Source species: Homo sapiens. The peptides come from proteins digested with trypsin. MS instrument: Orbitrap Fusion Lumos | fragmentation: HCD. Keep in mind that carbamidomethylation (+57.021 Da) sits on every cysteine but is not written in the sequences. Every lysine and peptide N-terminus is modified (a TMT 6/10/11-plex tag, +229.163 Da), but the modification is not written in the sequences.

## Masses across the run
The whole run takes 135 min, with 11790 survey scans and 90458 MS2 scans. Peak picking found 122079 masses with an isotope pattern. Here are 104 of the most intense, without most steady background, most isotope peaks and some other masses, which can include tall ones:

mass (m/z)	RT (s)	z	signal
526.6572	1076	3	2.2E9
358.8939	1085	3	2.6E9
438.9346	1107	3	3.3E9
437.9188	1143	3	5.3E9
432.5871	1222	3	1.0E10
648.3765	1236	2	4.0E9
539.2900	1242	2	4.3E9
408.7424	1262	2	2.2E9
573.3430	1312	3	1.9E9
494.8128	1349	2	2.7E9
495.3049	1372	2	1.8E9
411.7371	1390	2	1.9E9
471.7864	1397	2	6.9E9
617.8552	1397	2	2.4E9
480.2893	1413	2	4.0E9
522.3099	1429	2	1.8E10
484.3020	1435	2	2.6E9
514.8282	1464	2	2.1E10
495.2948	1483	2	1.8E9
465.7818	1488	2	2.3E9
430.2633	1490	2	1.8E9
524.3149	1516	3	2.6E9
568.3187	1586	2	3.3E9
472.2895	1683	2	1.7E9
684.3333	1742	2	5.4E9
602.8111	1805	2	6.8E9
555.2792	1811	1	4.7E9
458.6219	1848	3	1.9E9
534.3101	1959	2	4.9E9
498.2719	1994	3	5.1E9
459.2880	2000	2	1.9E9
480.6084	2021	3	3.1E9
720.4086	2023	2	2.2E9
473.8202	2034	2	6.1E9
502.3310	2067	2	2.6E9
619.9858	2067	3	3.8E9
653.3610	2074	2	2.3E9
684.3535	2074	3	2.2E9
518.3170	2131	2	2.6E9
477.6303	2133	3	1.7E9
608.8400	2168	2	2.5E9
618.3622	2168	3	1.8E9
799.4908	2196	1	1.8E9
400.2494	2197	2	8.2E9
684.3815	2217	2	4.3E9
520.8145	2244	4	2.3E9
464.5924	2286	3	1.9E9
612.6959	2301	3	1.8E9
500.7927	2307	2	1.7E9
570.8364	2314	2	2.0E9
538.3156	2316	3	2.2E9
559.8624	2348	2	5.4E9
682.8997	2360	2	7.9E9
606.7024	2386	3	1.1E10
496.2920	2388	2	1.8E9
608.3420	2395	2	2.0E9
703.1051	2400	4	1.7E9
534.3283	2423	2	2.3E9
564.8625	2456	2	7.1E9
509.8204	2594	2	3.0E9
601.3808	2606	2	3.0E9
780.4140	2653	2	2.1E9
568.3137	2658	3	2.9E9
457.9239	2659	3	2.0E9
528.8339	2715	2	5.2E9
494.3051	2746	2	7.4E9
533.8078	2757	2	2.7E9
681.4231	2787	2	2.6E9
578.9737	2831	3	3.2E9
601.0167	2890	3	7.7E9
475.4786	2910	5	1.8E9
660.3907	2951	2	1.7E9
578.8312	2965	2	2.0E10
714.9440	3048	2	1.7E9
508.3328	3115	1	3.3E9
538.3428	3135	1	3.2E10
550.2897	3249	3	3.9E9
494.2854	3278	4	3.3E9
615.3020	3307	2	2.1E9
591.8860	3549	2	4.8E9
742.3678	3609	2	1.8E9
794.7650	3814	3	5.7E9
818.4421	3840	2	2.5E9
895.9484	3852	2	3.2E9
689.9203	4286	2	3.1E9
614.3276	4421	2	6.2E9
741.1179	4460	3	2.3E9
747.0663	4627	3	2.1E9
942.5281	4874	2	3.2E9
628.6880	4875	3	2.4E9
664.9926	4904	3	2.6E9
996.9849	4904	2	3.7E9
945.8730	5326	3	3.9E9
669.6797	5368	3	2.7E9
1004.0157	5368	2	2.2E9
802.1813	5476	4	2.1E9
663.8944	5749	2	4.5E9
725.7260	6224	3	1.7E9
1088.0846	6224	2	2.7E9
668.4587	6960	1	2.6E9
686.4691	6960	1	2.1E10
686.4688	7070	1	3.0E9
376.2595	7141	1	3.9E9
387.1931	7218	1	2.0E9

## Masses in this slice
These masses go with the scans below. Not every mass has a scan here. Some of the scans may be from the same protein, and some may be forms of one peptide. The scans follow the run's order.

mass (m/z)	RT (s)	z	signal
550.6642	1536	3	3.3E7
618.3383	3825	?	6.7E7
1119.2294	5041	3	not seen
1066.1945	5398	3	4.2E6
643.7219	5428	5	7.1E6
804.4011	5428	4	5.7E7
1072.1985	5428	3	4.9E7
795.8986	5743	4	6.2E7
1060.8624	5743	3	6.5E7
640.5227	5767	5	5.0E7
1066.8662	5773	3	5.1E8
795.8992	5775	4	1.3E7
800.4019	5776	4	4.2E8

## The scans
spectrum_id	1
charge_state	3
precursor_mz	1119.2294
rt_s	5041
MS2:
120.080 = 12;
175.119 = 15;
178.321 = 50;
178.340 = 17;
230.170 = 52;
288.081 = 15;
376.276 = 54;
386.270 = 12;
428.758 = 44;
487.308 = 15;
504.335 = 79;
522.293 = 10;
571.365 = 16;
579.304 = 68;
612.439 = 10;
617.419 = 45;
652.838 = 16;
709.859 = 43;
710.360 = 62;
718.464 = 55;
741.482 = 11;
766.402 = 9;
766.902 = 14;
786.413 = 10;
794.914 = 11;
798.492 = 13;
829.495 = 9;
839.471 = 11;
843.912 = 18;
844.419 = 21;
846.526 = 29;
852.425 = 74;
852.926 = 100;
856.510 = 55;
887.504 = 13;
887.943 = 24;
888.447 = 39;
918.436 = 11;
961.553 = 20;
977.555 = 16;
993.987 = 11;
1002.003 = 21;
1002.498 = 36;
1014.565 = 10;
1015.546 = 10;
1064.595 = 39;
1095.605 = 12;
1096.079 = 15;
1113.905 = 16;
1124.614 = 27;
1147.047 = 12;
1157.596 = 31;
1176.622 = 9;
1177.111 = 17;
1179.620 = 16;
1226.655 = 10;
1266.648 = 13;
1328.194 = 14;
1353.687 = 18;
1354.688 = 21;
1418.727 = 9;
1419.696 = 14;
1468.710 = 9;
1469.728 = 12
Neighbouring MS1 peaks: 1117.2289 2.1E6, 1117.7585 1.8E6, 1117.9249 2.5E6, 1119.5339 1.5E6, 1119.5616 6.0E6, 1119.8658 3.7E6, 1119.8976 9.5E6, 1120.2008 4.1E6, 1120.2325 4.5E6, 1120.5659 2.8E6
Fragment ions: 376.276 (y1 +K) | 504.335 (y2 +Q) | 617.419 (y3 +I) | 718.464 (y4 +T) | 846.526 (y5 +Q) | 1064.595 (y7 +SM) | 1179.620 (y8 +N[+0.9840]) | 1266.648 (y9 +S) | 1353.687 (y10 +S) | 1468.710 (y11 +D) | 386.270 (b1 +R) | 612.439 (b3 +LL) | 741.482 (b4 +E) | 856.510 (b5 +D) | 428.758 (b5++) | 1157.596 (b8 +GED) | 579.304 (b8++) | 652.838 (b9++ +F) | 709.859 (b10++ +N) | 766.402 (b11++ +L) | 794.914 (b12++ +G) | 852.425 (b13++ +D) | 887.943 (b14++ +A) | 1002.003 (b16++ +LD) | 487.308 (y2-NH3) | 829.495 (y5-NH3) | 843.912 (b13-NH3++) | 120.080 (imm(F)) | 230.170 (intact tag) | 710.360 (b10++ 13C) | 766.902 (b11++ 13C) | 844.419 (b13-NH3++ 13C) | 852.926 (b13++ 13C) | 888.447 (b14++ 13C) | 1002.498 (b16++ 13C) | 1354.688 (y10 13C)
Likeliest peptide: RLLEDGEDFNLGDALDSSN[+0.9840]SMQTIQK
Estimated confidence: 99%
Protein: Keratin, type I cytoskeletal 18 (KRT18, P05783) (or a close relative)

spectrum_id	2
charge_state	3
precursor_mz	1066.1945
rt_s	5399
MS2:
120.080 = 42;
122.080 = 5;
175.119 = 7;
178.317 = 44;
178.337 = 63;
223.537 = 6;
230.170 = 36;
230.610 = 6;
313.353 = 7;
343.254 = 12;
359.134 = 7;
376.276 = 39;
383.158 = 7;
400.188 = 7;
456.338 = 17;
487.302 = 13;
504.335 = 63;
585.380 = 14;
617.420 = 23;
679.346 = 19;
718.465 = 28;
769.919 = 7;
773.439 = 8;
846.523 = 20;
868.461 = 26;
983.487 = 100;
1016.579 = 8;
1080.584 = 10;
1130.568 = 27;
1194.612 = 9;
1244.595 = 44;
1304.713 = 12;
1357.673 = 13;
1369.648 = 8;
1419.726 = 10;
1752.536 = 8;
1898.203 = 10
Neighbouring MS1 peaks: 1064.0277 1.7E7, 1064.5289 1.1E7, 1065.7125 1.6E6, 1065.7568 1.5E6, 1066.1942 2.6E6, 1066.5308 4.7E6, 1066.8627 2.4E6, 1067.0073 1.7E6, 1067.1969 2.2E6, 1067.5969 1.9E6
Relative to scan 1, the neutral mass is about 159.10 Da lighter. Shared peaks include scan 1's y1, y2, y3, y4 and y5.
Fragment ions: 376.276 (y1 +K) | 504.335 (y2 +Q) | 617.420 (y3 +I) | 718.465 (y4 +T) | 846.523 (y5 +Q) | 1080.584 (y7 +SM[+15.9949]) | 343.254 (b1 +L) | 456.338 (b2 +L) | 585.380 (b3 +E) | 868.461 (b6 +D[-18.0106]GE) | 983.487 (b7 +D) | 1244.595 (b9 +FN) | 1357.673 (b10 +L) | 487.302 (y2-NH3) | 1419.726 (y11-CH4SO) | 120.080 (imm(F)) | 230.170 (intact tag)
Likeliest peptide: LLED[-18.0106]GEDFNLGDALDSSNSM[+15.9949]QTIQK
Estimated confidence: 70%
Other possibilities: LLEDGE[-18.0106]DFNLGDALDSSNSM[+15.9949]QTIQK, 15%
Protein: Keratin, type I cytoskeletal 18 (KRT18, P05783) (or a close relative)

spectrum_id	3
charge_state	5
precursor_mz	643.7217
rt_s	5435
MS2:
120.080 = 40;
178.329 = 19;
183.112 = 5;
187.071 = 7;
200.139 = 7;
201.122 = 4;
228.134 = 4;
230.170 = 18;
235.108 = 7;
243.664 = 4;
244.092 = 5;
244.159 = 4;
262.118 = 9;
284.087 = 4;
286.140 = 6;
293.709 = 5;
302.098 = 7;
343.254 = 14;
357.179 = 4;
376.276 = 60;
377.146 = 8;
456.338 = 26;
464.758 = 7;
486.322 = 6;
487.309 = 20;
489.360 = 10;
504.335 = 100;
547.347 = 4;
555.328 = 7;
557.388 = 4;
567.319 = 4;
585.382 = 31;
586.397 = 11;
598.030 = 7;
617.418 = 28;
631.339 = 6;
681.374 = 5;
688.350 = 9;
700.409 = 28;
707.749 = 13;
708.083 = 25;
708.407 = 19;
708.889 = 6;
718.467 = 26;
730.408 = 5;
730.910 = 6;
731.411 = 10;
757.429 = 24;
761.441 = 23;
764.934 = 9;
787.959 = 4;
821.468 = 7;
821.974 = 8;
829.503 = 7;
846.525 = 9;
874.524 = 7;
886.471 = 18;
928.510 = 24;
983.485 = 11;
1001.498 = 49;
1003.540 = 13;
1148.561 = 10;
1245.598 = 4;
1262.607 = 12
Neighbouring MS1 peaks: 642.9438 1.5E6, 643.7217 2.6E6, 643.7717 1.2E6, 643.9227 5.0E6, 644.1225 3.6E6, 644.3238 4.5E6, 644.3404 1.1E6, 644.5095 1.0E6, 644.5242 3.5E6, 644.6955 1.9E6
Relative to scan 1, the neutral mass is about 141.09 Da lighter. Shared peaks include that scan's y1, y2, y3, y4 and y5.
Fragment ions: 376.276 (y1 +K) | 504.335 (y2 +Q) | 617.418 (y3 +I) | 718.467 (y4 +T) | 846.525 (y5 +Q) | 343.254 (b1 +L) | 456.338 (b2 +L) | 585.382 (b3 +E) | 700.409 (b4 +D) | 757.429 (b5 +G) | 886.471 (b6 +E) | 1001.498 (b7 +D) | 1148.561 (b8 +F) | 1262.607 (b9 +N) | 486.322 (y2-H2O) | 487.309 (y2-NH3) | 244.159 (y2-NH3++) | 829.503 (y5-NH3) | 983.485 (b7-H2O) | 557.388 (a3) | 187.071 (internal GE) | 200.139 (internal NL-CO) | 228.134 (internal NL) | 244.092 (internal GDA) | 262.118 (internal FN) | 284.087 (internal EDG-H2O) | 286.140 (internal LGD) | 302.098 (internal EDG) | 357.179 (internal LGDA) | 377.146 (internal DFN) | 120.080 (imm(F)) | 230.170 (intact tag)
Likeliest peptide: LLEDGEDFNLGDALDSSNSM[+15.9949]QTIQK
Estimated confidence: 99%
Protein: Keratin, type I cytoskeletal 18 (KRT18, P05783) (or a close relative)
Probable co-eluting peptide: AVFVDLEPTVIDEVR, 3+, precursor 644.36. Ions: 547.347 (b3) | 631.339 (y5) | 730.408 (y6) | 761.441 (b5) | 874.524 (b6) | 928.510 (y8)

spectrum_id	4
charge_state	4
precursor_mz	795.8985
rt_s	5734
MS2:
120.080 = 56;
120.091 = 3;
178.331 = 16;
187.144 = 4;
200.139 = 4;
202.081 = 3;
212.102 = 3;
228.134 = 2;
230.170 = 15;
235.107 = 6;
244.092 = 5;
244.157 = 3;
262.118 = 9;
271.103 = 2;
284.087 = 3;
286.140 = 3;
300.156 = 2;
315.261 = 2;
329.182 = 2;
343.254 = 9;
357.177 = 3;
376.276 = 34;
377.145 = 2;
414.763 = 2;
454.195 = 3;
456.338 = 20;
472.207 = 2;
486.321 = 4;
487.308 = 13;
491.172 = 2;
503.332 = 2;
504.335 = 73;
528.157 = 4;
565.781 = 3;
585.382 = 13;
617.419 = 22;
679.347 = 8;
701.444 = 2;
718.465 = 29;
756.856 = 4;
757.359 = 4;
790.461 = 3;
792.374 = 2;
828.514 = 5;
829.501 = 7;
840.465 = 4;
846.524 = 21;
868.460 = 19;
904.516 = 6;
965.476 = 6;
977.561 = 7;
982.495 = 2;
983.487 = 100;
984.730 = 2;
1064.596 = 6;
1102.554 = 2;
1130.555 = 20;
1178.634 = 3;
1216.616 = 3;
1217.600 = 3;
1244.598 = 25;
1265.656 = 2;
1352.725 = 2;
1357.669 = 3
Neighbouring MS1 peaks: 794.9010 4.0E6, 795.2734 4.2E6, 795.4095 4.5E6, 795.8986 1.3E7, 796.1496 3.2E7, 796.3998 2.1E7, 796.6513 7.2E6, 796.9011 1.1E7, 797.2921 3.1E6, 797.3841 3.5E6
Against scan 3, the neutral mass is about 34.01 Da lighter. The peaks in common include scan 3's b1, b2, b3, y1, y2, y3, y4 and y5.
Fragment ions: 376.276 (y1 +K) | 504.335 (y2 +Q) | 617.419 (y3 +I) | 718.465 (y4 +T) | 846.524 (y5 +Q) | 977.561 (y6 +M) | 1064.596 (y7 +S) | 1178.634 (y8 +N) | 343.254 (b1 +L) | 456.338 (b2 +L) | 585.382 (b3 +E) | 868.460 (b6 +D[-18.0106]GE) | 983.487 (b7 +D) | 1130.555 (b8 +F) | 1244.598 (b9 +N) | 486.321 (y2-H2O) | 487.308 (y2-NH3) | 244.157 (y2-NH3++) | 701.444 (y4-NH3) | 828.514 (y5-H2O) | 829.501 (y5-NH3) | 414.763 (y5-H2O++) | 965.476 (b7-H2O) | 315.261 (a1) | 840.465 (a6) | 1102.554 (a8) | 200.139 (internal NL-CO) | 202.081 (internal SN) | 228.134 (internal NL) | 244.092 (internal GDA) | 262.118 (internal FN) | 284.087 (internal ED[-18.0106]G) | 286.140 (internal LGD) | 300.156 (internal DAL) | 357.177 (internal LGDA) | 377.145 (internal DFN) | 120.080 (imm(F)) | 230.170 (intact tag)
Likeliest peptide: LLED[-18.0106]GEDFNLGDALDSSNSMQTIQK
Estimated confidence: 70%
Other possibilities: LLEDGE[-18.0106]DFNLGDALDSSNSMQTIQK, 15%
Protein: Keratin, type I cytoskeletal 18 (KRT18, P05783) (or a close relative)

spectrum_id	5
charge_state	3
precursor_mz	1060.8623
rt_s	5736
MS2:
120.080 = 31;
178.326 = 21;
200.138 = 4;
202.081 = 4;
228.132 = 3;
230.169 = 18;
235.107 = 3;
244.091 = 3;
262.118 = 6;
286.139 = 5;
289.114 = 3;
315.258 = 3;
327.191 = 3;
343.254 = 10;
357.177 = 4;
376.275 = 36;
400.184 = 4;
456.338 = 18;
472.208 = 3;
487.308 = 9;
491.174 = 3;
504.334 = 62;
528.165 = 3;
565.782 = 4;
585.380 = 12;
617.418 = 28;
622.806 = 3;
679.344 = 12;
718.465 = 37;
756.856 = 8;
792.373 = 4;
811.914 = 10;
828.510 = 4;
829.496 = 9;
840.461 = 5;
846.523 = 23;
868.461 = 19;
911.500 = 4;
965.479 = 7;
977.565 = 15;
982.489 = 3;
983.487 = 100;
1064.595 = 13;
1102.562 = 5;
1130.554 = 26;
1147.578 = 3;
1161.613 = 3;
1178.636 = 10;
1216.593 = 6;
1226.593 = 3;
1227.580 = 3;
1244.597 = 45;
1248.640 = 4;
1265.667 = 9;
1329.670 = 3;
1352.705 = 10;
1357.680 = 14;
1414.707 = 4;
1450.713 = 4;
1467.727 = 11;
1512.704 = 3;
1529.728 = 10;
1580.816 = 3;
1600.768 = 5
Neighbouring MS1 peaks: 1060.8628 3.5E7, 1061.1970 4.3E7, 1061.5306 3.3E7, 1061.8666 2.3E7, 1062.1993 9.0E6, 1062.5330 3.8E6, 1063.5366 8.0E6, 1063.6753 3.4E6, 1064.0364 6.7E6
Relative to scan 3, the neutral mass is about 34.01 Da lighter. Recurring here: that scan's b1, b2, b3, y1, y2, y3, y4 and y5.
Fragment ions: 376.275 (y1 +K) | 504.334 (y2 +Q) | 617.418 (y3 +I) | 718.465 (y4 +T) | 846.523 (y5 +Q) | 977.565 (y6 +M) | 1064.595 (y7 +S) | 1178.636 (y8 +N) | 1265.667 (y9 +S) | 1352.705 (y10 +S) | 1467.727 (y11 +D) | 1580.816 (y12 +L) | 343.254 (b1 +L) | 456.338 (b2 +L) | 585.380 (b3 +E) | 868.461 (b6 +D[-18.0106]GE) | 983.487 (b7 +D) | 1130.554 (b8 +F) | 1244.597 (b9 +N) | 1357.680 (b10 +L) | 1414.707 (b11 +G) | 1529.728 (b12 +D) | 1600.768 (b13 +A) | 487.308 (y2-NH3) | 828.510 (y5-H2O) | 829.496 (y5-NH3) | 1161.613 (y8-NH3) | 1248.640 (y9-NH3) | 1450.713 (y11-NH3) | 965.479 (b7-H2O) | 1226.593 (b9-H2O) | 1227.580 (b9-NH3) | 1512.704 (b12-NH3) | 315.258 (a1) | 840.461 (a6) | 1102.562 (a8) | 200.138 (internal NL-CO) | 202.081 (internal SN) | 228.132 (internal NL) | 244.091 (internal GDA) | 262.118 (internal FN) | 286.139 (internal LGD) | 289.114 (internal SSN) | 357.177 (internal LGDA) | 400.184 (internal NLGD) | 120.080 (imm(F)) | 230.169 (intact tag)
Likeliest peptide: LLED[-18.0106]GEDFNLGDALDSSNSMQTIQK
Estimated confidence: 70%
Other possibilities: LLEDGE[-18.0106]DFNLGDALDSSNSMQTIQK, 15%
Protein: Keratin, type I cytoskeletal 18 (KRT18, P05783) (or a close relative)

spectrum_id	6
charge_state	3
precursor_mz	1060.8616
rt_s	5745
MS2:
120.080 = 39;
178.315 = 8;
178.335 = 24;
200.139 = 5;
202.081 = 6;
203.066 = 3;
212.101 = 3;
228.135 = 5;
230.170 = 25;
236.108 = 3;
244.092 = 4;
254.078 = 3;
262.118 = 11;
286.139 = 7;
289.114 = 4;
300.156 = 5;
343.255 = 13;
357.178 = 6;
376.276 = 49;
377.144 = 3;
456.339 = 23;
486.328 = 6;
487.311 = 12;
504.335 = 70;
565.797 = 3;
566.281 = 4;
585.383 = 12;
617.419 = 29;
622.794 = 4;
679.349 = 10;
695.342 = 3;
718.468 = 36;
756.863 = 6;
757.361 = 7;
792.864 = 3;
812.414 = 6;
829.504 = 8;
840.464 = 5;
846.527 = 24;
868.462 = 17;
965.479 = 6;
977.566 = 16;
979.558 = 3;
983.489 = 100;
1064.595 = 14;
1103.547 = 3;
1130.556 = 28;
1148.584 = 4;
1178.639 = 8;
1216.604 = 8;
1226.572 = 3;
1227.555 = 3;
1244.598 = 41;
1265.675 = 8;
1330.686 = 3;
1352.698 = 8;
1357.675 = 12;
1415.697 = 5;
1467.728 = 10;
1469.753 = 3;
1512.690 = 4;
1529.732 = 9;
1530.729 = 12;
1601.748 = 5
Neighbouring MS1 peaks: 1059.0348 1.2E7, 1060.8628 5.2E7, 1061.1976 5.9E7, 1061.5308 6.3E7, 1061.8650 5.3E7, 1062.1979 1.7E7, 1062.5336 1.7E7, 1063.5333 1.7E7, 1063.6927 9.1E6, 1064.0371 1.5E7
Compared with scan 3, this peptide measures about 34.01 Da lighter. The peaks in common include that scan's b1, b2, b3, y1, y2, y3, y4 and y5.
Fragment ions: 376.276 (y1 +K) | 504.335 (y2 +Q) | 617.419 (y3 +I) | 718.468 (y4 +T) | 846.527 (y5 +Q) | 977.566 (y6 +M) | 1064.595 (y7 +S) | 1178.639 (y8 +N) | 1265.675 (y9 +S) | 1352.698 (y10 +S) | 1467.728 (y11 +D) | 343.255 (b1 +L) | 456.339 (b2 +L) | 585.383 (b3 +E) | 868.462 (b6 +D[-18.0106]GE) | 983.489 (b7 +D) | 1130.556 (b8 +F) | 1244.598 (b9 +N) | 1357.675 (b10 +L) | 1529.732 (b12 +GD) | 486.328 (y2-H2O) | 487.311 (y2-NH3) | 829.504 (y5-NH3) | 965.479 (b7-H2O) | 840.464 (a6) | 1216.604 (a9) | 200.139 (internal NL-CO) | 202.081 (internal SN) | 203.066 (internal DS) | 228.135 (internal NL) | 244.092 (internal GDA) | 262.118 (internal FN) | 286.139 (internal LGD) | 289.114 (internal SSN) | 300.156 (internal DAL) | 357.178 (internal LGDA) | 377.144 (internal DFN) | 120.080 (imm(F)) | 230.170 (intact tag) | 1530.729 (b12 13C)
Likeliest peptide: LLED[-18.0106]GEDFNLGDALDSSNSMQTIQK
Estimated confidence: 70%
Other possibilities: LLEDGE[-18.0106]DFNLGDALDSSNSMQTIQK, 15%
Protein: Keratin, type I cytoskeletal 18 (KRT18, P05783) (or a close relative)

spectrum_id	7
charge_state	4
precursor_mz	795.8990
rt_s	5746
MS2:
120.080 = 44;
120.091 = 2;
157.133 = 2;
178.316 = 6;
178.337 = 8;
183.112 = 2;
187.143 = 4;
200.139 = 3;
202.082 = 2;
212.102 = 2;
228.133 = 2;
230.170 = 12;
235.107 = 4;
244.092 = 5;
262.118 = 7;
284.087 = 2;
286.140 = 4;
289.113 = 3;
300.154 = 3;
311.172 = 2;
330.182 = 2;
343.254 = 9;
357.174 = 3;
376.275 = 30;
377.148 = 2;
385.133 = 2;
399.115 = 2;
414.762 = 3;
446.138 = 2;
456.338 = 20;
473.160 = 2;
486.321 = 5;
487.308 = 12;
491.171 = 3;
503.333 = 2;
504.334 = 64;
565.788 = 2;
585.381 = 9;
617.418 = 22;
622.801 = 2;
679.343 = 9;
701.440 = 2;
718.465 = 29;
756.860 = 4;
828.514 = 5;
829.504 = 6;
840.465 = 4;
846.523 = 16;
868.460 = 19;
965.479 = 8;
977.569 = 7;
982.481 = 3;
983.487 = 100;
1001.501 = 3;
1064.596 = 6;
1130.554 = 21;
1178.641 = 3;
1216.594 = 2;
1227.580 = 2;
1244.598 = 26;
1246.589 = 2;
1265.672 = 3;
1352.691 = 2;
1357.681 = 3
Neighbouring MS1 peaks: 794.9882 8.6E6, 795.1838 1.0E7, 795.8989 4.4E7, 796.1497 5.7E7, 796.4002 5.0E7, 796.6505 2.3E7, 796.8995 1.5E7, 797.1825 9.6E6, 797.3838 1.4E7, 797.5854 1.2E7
Relative to scan 3, the neutral mass is about 34.01 Da lighter. Shared peaks include that scan's b1, b2, b3, y1, y2, y3, y4 and y5.
Fragment ions: 376.275 (y1 +K) | 504.334 (y2 +Q) | 617.418 (y3 +I) | 718.465 (y4 +T) | 846.523 (y5 +Q) | 977.569 (y6 +M) | 1064.596 (y7 +S) | 1178.641 (y8 +N) | 1265.672 (y9 +S) | 1352.691 (y10 +S) | 343.254 (b1 +L) | 456.338 (b2 +L) | 585.381 (b3 +E) | 868.460 (b6 +D[-18.0106]GE) | 983.487 (b7 +D) | 1130.554 (b8 +F) | 1244.598 (b9 +N) | 1357.681 (b10 +L) | 486.321 (y2-H2O) | 487.308 (y2-NH3) | 701.440 (y4-NH3) | 828.514 (y5-H2O) | 829.504 (y5-NH3) | 414.762 (y5-H2O++) | 965.479 (b7-H2O) | 1227.580 (b9-NH3) | 840.465 (a6) | 200.139 (internal NL-CO) | 202.082 (internal SN) | 228.133 (internal NL) | 244.092 (internal GDA) | 262.118 (internal FN) | 284.087 (internal ED[-18.0106]G) | 286.140 (internal LGD) | 289.113 (internal SSN) | 300.154 (internal DAL) | 357.174 (internal LGDA) | 399.115 (internal D[-18.0106]GED) | 120.080 (imm(F)) | 230.170 (intact tag)
Likeliest peptide: LLED[-18.0106]GEDFNLGDALDSSNSMQTIQK
Estimated confidence: 70%
Other possibilities: LLEDGE[-18.0106]DFNLGDALDSSNSMQTIQK, 15%
Protein: Keratin, type I cytoskeletal 18 (KRT18, P05783) (or a close relative)

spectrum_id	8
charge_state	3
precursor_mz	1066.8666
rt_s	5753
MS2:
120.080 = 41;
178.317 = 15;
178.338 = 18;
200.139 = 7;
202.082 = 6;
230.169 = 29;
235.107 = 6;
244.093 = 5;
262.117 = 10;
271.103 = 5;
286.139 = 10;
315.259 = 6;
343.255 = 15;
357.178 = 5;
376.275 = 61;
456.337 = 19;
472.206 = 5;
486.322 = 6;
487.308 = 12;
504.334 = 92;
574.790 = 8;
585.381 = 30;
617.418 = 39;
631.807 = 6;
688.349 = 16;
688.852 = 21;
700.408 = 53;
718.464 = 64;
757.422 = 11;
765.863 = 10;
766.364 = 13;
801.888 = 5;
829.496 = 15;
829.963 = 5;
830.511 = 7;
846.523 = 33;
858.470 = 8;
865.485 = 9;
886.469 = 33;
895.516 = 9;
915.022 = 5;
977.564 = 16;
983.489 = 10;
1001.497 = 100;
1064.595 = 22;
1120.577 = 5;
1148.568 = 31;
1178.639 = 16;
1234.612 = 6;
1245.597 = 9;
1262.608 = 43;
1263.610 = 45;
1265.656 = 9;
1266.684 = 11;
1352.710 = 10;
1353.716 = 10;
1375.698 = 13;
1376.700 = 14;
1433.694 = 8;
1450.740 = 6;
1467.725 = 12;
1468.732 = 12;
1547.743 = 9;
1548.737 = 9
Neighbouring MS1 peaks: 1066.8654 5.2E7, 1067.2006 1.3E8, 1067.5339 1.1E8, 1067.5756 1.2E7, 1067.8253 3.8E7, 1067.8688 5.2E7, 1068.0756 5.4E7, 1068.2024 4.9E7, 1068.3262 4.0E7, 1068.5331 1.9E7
Against scan 3, this peptide measures about 15.99 Da lighter. Recurring here: that scan's b7, b8, b9, y1, y2, y3, y4 and y5.
Fragment ions: 376.275 (y1 +K) | 504.334 (y2 +Q) | 617.418 (y3 +I) | 718.464 (y4 +T) | 846.523 (y5 +Q) | 977.564 (y6 +M) | 1064.595 (y7 +S) | 1178.639 (y8 +N) | 1352.710 (y10 +SS) | 1467.725 (y11 +D) | 343.255 (b1 +L) | 456.337 (b2 +L) | 585.381 (b3 +E) | 700.408 (b4 +D) | 757.422 (b5 +G) | 886.469 (b6 +E) | 1001.497 (b7 +D) | 1148.568 (b8 +F) | 1262.608 (b9 +N) | 1375.698 (b10 +L) | 1547.743 (b12 +GD) | 486.322 (y2-H2O) | 487.308 (y2-NH3) | 829.496 (y5-NH3) | 983.489 (b7-H2O) | 315.259 (a1) | 858.470 (a6) | 1120.577 (a8) | 1234.612 (a9) | 202.082 (internal SN) | 244.093 (internal GDA) | 262.117 (internal FN) | 286.139 (internal LGD) | 357.178 (internal LGDA) | 120.080 (imm(F)) | 230.169 (intact tag) | 1263.610 (b9 13C) | 1353.716 (y10 13C) | 1376.700 (b10 13C) | 1468.732 (y11 13C) | 1548.737 (b12 13C)
Likeliest peptide: LLEDGEDFNLGDALDSSNSMQTIQK
Estimated confidence: 99%
Protein: Keratin, type I cytoskeletal 18 (KRT18, P05783) (or a close relative)

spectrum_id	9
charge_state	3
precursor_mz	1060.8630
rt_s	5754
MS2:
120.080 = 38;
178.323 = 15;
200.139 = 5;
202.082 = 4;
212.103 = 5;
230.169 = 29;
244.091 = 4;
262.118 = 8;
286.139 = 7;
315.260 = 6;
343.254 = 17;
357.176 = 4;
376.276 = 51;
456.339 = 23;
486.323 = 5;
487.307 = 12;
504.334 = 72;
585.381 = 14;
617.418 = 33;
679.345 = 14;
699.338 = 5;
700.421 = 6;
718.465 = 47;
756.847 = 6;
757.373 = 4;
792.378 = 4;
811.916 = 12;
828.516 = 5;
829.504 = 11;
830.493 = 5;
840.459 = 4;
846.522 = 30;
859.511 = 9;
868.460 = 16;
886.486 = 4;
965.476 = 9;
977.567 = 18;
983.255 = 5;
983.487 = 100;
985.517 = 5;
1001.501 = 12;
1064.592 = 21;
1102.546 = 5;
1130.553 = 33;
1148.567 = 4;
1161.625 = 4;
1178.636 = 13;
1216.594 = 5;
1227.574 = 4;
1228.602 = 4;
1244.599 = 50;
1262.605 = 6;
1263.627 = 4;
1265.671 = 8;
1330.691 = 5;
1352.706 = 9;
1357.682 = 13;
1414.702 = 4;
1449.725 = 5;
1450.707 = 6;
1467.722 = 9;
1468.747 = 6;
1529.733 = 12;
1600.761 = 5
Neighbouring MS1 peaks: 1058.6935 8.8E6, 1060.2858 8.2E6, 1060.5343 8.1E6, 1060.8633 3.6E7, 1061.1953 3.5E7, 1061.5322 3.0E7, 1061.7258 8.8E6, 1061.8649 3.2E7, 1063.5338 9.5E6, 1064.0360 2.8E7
Fragment ions: -
Likeliest peptide: no peptide assigned

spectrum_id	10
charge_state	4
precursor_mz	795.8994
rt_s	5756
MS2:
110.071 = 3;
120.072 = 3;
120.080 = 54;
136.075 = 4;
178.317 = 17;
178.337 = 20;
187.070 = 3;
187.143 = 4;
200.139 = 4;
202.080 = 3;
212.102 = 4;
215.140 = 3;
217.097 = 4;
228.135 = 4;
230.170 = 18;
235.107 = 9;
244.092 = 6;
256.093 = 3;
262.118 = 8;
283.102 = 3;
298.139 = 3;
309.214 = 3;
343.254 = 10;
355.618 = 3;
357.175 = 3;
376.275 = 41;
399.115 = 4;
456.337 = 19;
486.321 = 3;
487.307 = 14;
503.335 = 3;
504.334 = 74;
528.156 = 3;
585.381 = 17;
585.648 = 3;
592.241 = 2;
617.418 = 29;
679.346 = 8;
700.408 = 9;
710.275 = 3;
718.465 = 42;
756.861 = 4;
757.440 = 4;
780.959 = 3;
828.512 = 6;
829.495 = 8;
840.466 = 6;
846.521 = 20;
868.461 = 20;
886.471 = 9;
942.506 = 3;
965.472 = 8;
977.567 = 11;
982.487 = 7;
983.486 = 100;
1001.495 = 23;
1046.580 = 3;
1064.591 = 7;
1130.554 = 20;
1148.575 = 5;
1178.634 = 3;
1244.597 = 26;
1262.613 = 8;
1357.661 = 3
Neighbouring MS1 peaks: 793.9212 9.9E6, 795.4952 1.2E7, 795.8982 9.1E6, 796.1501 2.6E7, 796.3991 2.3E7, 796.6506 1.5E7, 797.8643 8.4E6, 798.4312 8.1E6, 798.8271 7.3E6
Fragment ions: -
Likeliest peptide: unknown

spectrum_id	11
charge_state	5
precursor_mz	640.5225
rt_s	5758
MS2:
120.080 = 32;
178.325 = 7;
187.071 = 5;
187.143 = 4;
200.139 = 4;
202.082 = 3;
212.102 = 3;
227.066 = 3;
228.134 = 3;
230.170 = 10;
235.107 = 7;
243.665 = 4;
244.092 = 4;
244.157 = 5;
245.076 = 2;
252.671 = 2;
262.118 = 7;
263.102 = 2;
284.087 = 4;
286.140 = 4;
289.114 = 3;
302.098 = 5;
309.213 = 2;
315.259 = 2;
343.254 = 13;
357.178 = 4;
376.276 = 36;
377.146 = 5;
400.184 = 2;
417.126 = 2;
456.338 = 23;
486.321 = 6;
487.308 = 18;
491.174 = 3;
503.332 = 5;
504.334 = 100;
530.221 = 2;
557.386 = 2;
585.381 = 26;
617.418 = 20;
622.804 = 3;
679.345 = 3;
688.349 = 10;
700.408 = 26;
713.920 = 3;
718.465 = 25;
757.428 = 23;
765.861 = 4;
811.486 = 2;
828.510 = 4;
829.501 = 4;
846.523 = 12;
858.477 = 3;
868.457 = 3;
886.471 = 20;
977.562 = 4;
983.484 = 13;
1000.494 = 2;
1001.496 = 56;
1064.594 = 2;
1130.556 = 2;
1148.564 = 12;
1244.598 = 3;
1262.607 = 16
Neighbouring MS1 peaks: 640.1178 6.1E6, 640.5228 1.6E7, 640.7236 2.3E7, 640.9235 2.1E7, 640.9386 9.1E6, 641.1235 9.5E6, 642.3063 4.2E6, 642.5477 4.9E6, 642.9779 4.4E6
Same neutral mass as scan 8, at another charge and at about the same time. The peaks in common include that scan's b9, y1, y2, y3, y4, y5, y6 and y7.
Fragment ions: 376.276 (y1 +K) | 504.334 (y2 +Q) | 252.671 (y2++) | 617.418 (y3 +I) | 309.213 (y3++) | 718.465 (y4 +T) | 846.523 (y5 +Q) | 977.562 (y6 +M) | 1064.594 (y7 +S) | 343.254 (b1 +L) | 456.338 (b2 +L) | 585.381 (b3 +E) | 700.408 (b4 +D) | 757.428 (b5 +G) | 886.471 (b6 +E) | 1001.496 (b7 +D) | 1148.564 (b8 +F) | 1262.607 (b9 +N) | 486.321 (y2-H2O) | 487.308 (y2-NH3) | 244.157 (y2-NH3++) | 828.510 (y5-H2O) | 829.501 (y5-NH3) | 868.457 (b6-H2O) | 983.484 (b7-H2O) | 1130.556 (b8-H2O) | 1244.598 (b9-H2O) | 315.259 (a1) | 557.386 (a3) | 858.477 (a6) | 187.071 (internal GE) | 200.139 (internal NL-CO) | 202.082 (internal SN) | 227.066 (internal ED-H2O) | 228.134 (internal NL) | 235.107 (internal DF-CO) | 244.092 (internal GDA) | 245.076 (internal ED) | 262.118 (internal FN) | 263.102 (internal DF) | 284.087 (internal EDG-H2O) | 286.140 (internal LGD) | 289.114 (internal SSN) | 302.098 (internal EDG) | 357.178 (internal LGDA) | 377.146 (internal DFN) | 400.184 (internal NLGD) | 417.126 (internal DGED) | 120.080 (imm(F)) | 230.170 (intact tag)
Likeliest peptide: LLEDGEDFNLGDALDSSNSMQTIQK
Estimated confidence: 99%
Protein: Keratin, type I cytoskeletal 18 (KRT18, P05783) (or a close relative)

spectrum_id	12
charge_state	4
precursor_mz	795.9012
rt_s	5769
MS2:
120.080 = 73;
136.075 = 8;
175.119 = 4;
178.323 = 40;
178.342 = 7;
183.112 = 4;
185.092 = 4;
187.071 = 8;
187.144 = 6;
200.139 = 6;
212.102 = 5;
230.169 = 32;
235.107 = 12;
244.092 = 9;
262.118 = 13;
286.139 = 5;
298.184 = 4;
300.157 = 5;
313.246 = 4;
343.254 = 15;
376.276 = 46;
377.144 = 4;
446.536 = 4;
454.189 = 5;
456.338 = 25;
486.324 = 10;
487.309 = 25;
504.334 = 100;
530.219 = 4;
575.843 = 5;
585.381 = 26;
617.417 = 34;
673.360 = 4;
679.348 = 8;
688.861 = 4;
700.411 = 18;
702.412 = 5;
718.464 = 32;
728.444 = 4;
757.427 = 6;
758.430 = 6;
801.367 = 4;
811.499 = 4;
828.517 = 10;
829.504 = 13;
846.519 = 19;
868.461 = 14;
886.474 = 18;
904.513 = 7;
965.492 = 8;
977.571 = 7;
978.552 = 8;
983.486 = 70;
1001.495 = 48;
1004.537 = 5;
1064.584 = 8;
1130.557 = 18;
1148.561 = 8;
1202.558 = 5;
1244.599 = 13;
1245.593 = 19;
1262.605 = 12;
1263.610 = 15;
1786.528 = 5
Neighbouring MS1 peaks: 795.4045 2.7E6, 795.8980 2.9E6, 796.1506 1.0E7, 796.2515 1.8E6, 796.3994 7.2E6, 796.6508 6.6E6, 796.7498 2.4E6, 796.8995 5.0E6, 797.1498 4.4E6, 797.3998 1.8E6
Fragment ions: -
Likeliest peptide: unknown

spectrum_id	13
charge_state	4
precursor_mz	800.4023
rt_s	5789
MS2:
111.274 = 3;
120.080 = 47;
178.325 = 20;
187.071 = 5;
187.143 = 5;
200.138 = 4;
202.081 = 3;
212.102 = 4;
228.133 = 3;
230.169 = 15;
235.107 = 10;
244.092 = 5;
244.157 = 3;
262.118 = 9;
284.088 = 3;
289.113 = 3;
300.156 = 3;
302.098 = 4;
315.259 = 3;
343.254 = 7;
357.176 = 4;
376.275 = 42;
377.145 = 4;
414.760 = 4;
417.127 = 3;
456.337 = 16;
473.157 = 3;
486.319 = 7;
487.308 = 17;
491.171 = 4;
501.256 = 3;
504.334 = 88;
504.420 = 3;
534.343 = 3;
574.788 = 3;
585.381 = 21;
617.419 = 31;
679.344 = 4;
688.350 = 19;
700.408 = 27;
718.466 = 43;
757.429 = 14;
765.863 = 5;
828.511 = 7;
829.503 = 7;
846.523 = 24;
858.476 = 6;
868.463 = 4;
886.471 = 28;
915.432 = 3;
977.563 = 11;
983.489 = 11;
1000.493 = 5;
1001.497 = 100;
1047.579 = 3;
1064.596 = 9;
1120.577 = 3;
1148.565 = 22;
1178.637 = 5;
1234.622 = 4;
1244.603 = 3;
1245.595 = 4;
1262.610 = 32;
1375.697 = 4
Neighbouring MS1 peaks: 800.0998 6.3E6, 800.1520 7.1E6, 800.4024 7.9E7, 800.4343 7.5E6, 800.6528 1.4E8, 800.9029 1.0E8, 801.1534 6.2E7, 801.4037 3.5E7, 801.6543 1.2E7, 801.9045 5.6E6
Same neutral mass as scan 8, at another charge. The peaks in common include that scan's y1, y2, y3, y4, y5, y6, y7 and y8.
Fragment ions: 376.275 (y1 +K) | 504.334 (y2 +Q) | 617.419 (y3 +I) | 718.466 (y4 +T) | 846.523 (y5 +Q) | 977.563 (y6 +M) | 1064.596 (y7 +S) | 1178.637 (y8 +N) | 343.254 (b1 +L) | 456.337 (b2 +L) | 585.381 (b3 +E) | 700.408 (b4 +D) | 757.429 (b5 +G) | 886.471 (b6 +E) | 1001.497 (b7 +D) | 1148.565 (b8 +F) | 1262.610 (b9 +N) | 1375.697 (b10 +L) | 487.308 (y2-NH3) | 244.157 (y2-NH3++) | 828.511 (y5-H2O) | 829.503 (y5-NH3) | 414.760 (y5-H2O++) | 1047.579 (y7-NH3) | 868.463 (b6-H2O) | 983.489 (b7-H2O) | 1244.603 (b9-H2O) | 315.259 (a1) | 858.476 (a6) | 1120.577 (a8) | 1234.622 (a9) | 187.071 (internal GE) | 200.138 (internal NL-CO) | 202.081 (internal SN) | 228.133 (internal NL) | 244.092 (internal GDA) | 262.118 (internal FN) | 284.088 (internal EDG-H2O) | 289.113 (internal SSN) | 300.156 (internal DAL) | 302.098 (internal EDG) | 357.176 (internal LGDA) | 377.145 (internal DFN) | 417.127 (internal DGED) | 120.080 (imm(F)) | 230.169 (intact tag) | 1245.595 (b9-H2O 13C)
Likeliest peptide: LLEDGEDFNLGDALDSSNSMQTIQK
Estimated confidence: 99%
Protein: Keratin, type I cytoskeletal 18 (KRT18, P05783) (or a close relative)

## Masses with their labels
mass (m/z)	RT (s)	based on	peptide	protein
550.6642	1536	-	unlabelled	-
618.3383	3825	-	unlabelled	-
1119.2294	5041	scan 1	RLLEDGEDFNLGDALDSSN[+0.9840]SMQTIQK	KRT18 (or a close relative)
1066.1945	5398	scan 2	LLED[-18.0106]GEDFNLGDALDSSNSM[+15.9949]QTIQK (site uncertain)	KRT18 (or a close relative)
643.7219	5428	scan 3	LLEDGEDFNLGDALDSSNSM[+15.9949]QTIQK	KRT18 (or a close relative)
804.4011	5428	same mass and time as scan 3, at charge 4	LLEDGEDFNLGDALDSSNSM[+15.9949]QTIQK	KRT18 (or a close relative)
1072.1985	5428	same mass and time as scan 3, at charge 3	LLEDGEDFNLGDALDSSNSM[+15.9949]QTIQK	KRT18 (or a close relative)
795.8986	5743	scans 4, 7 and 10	LLED[-18.0106]GEDFNLGDALDSSNSMQTIQK (site uncertain)	KRT18 (or a close relative)
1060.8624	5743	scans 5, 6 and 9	LLED[-18.0106]GEDFNLGDALDSSNSMQTIQK (site uncertain)	KRT18 (or a close relative)
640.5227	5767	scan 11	LLEDGEDFNLGDALDSSNSMQTIQK	KRT18 (or a close relative)
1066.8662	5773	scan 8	LLEDGEDFNLGDALDSSNSMQTIQK	KRT18 (or a close relative)
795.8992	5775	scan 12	unlabelled	-
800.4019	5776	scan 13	LLEDGEDFNLGDALDSSNSMQTIQK	KRT18 (or a close relative)

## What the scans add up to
- Scans 1, 2, 3, 4, 5, 6, 7, 8, 11 and 13: 2 peptides of Keratin, type I cytoskeletal 18 (KRT18, P05783). These scans cover residues 382-407 of its 430 residues.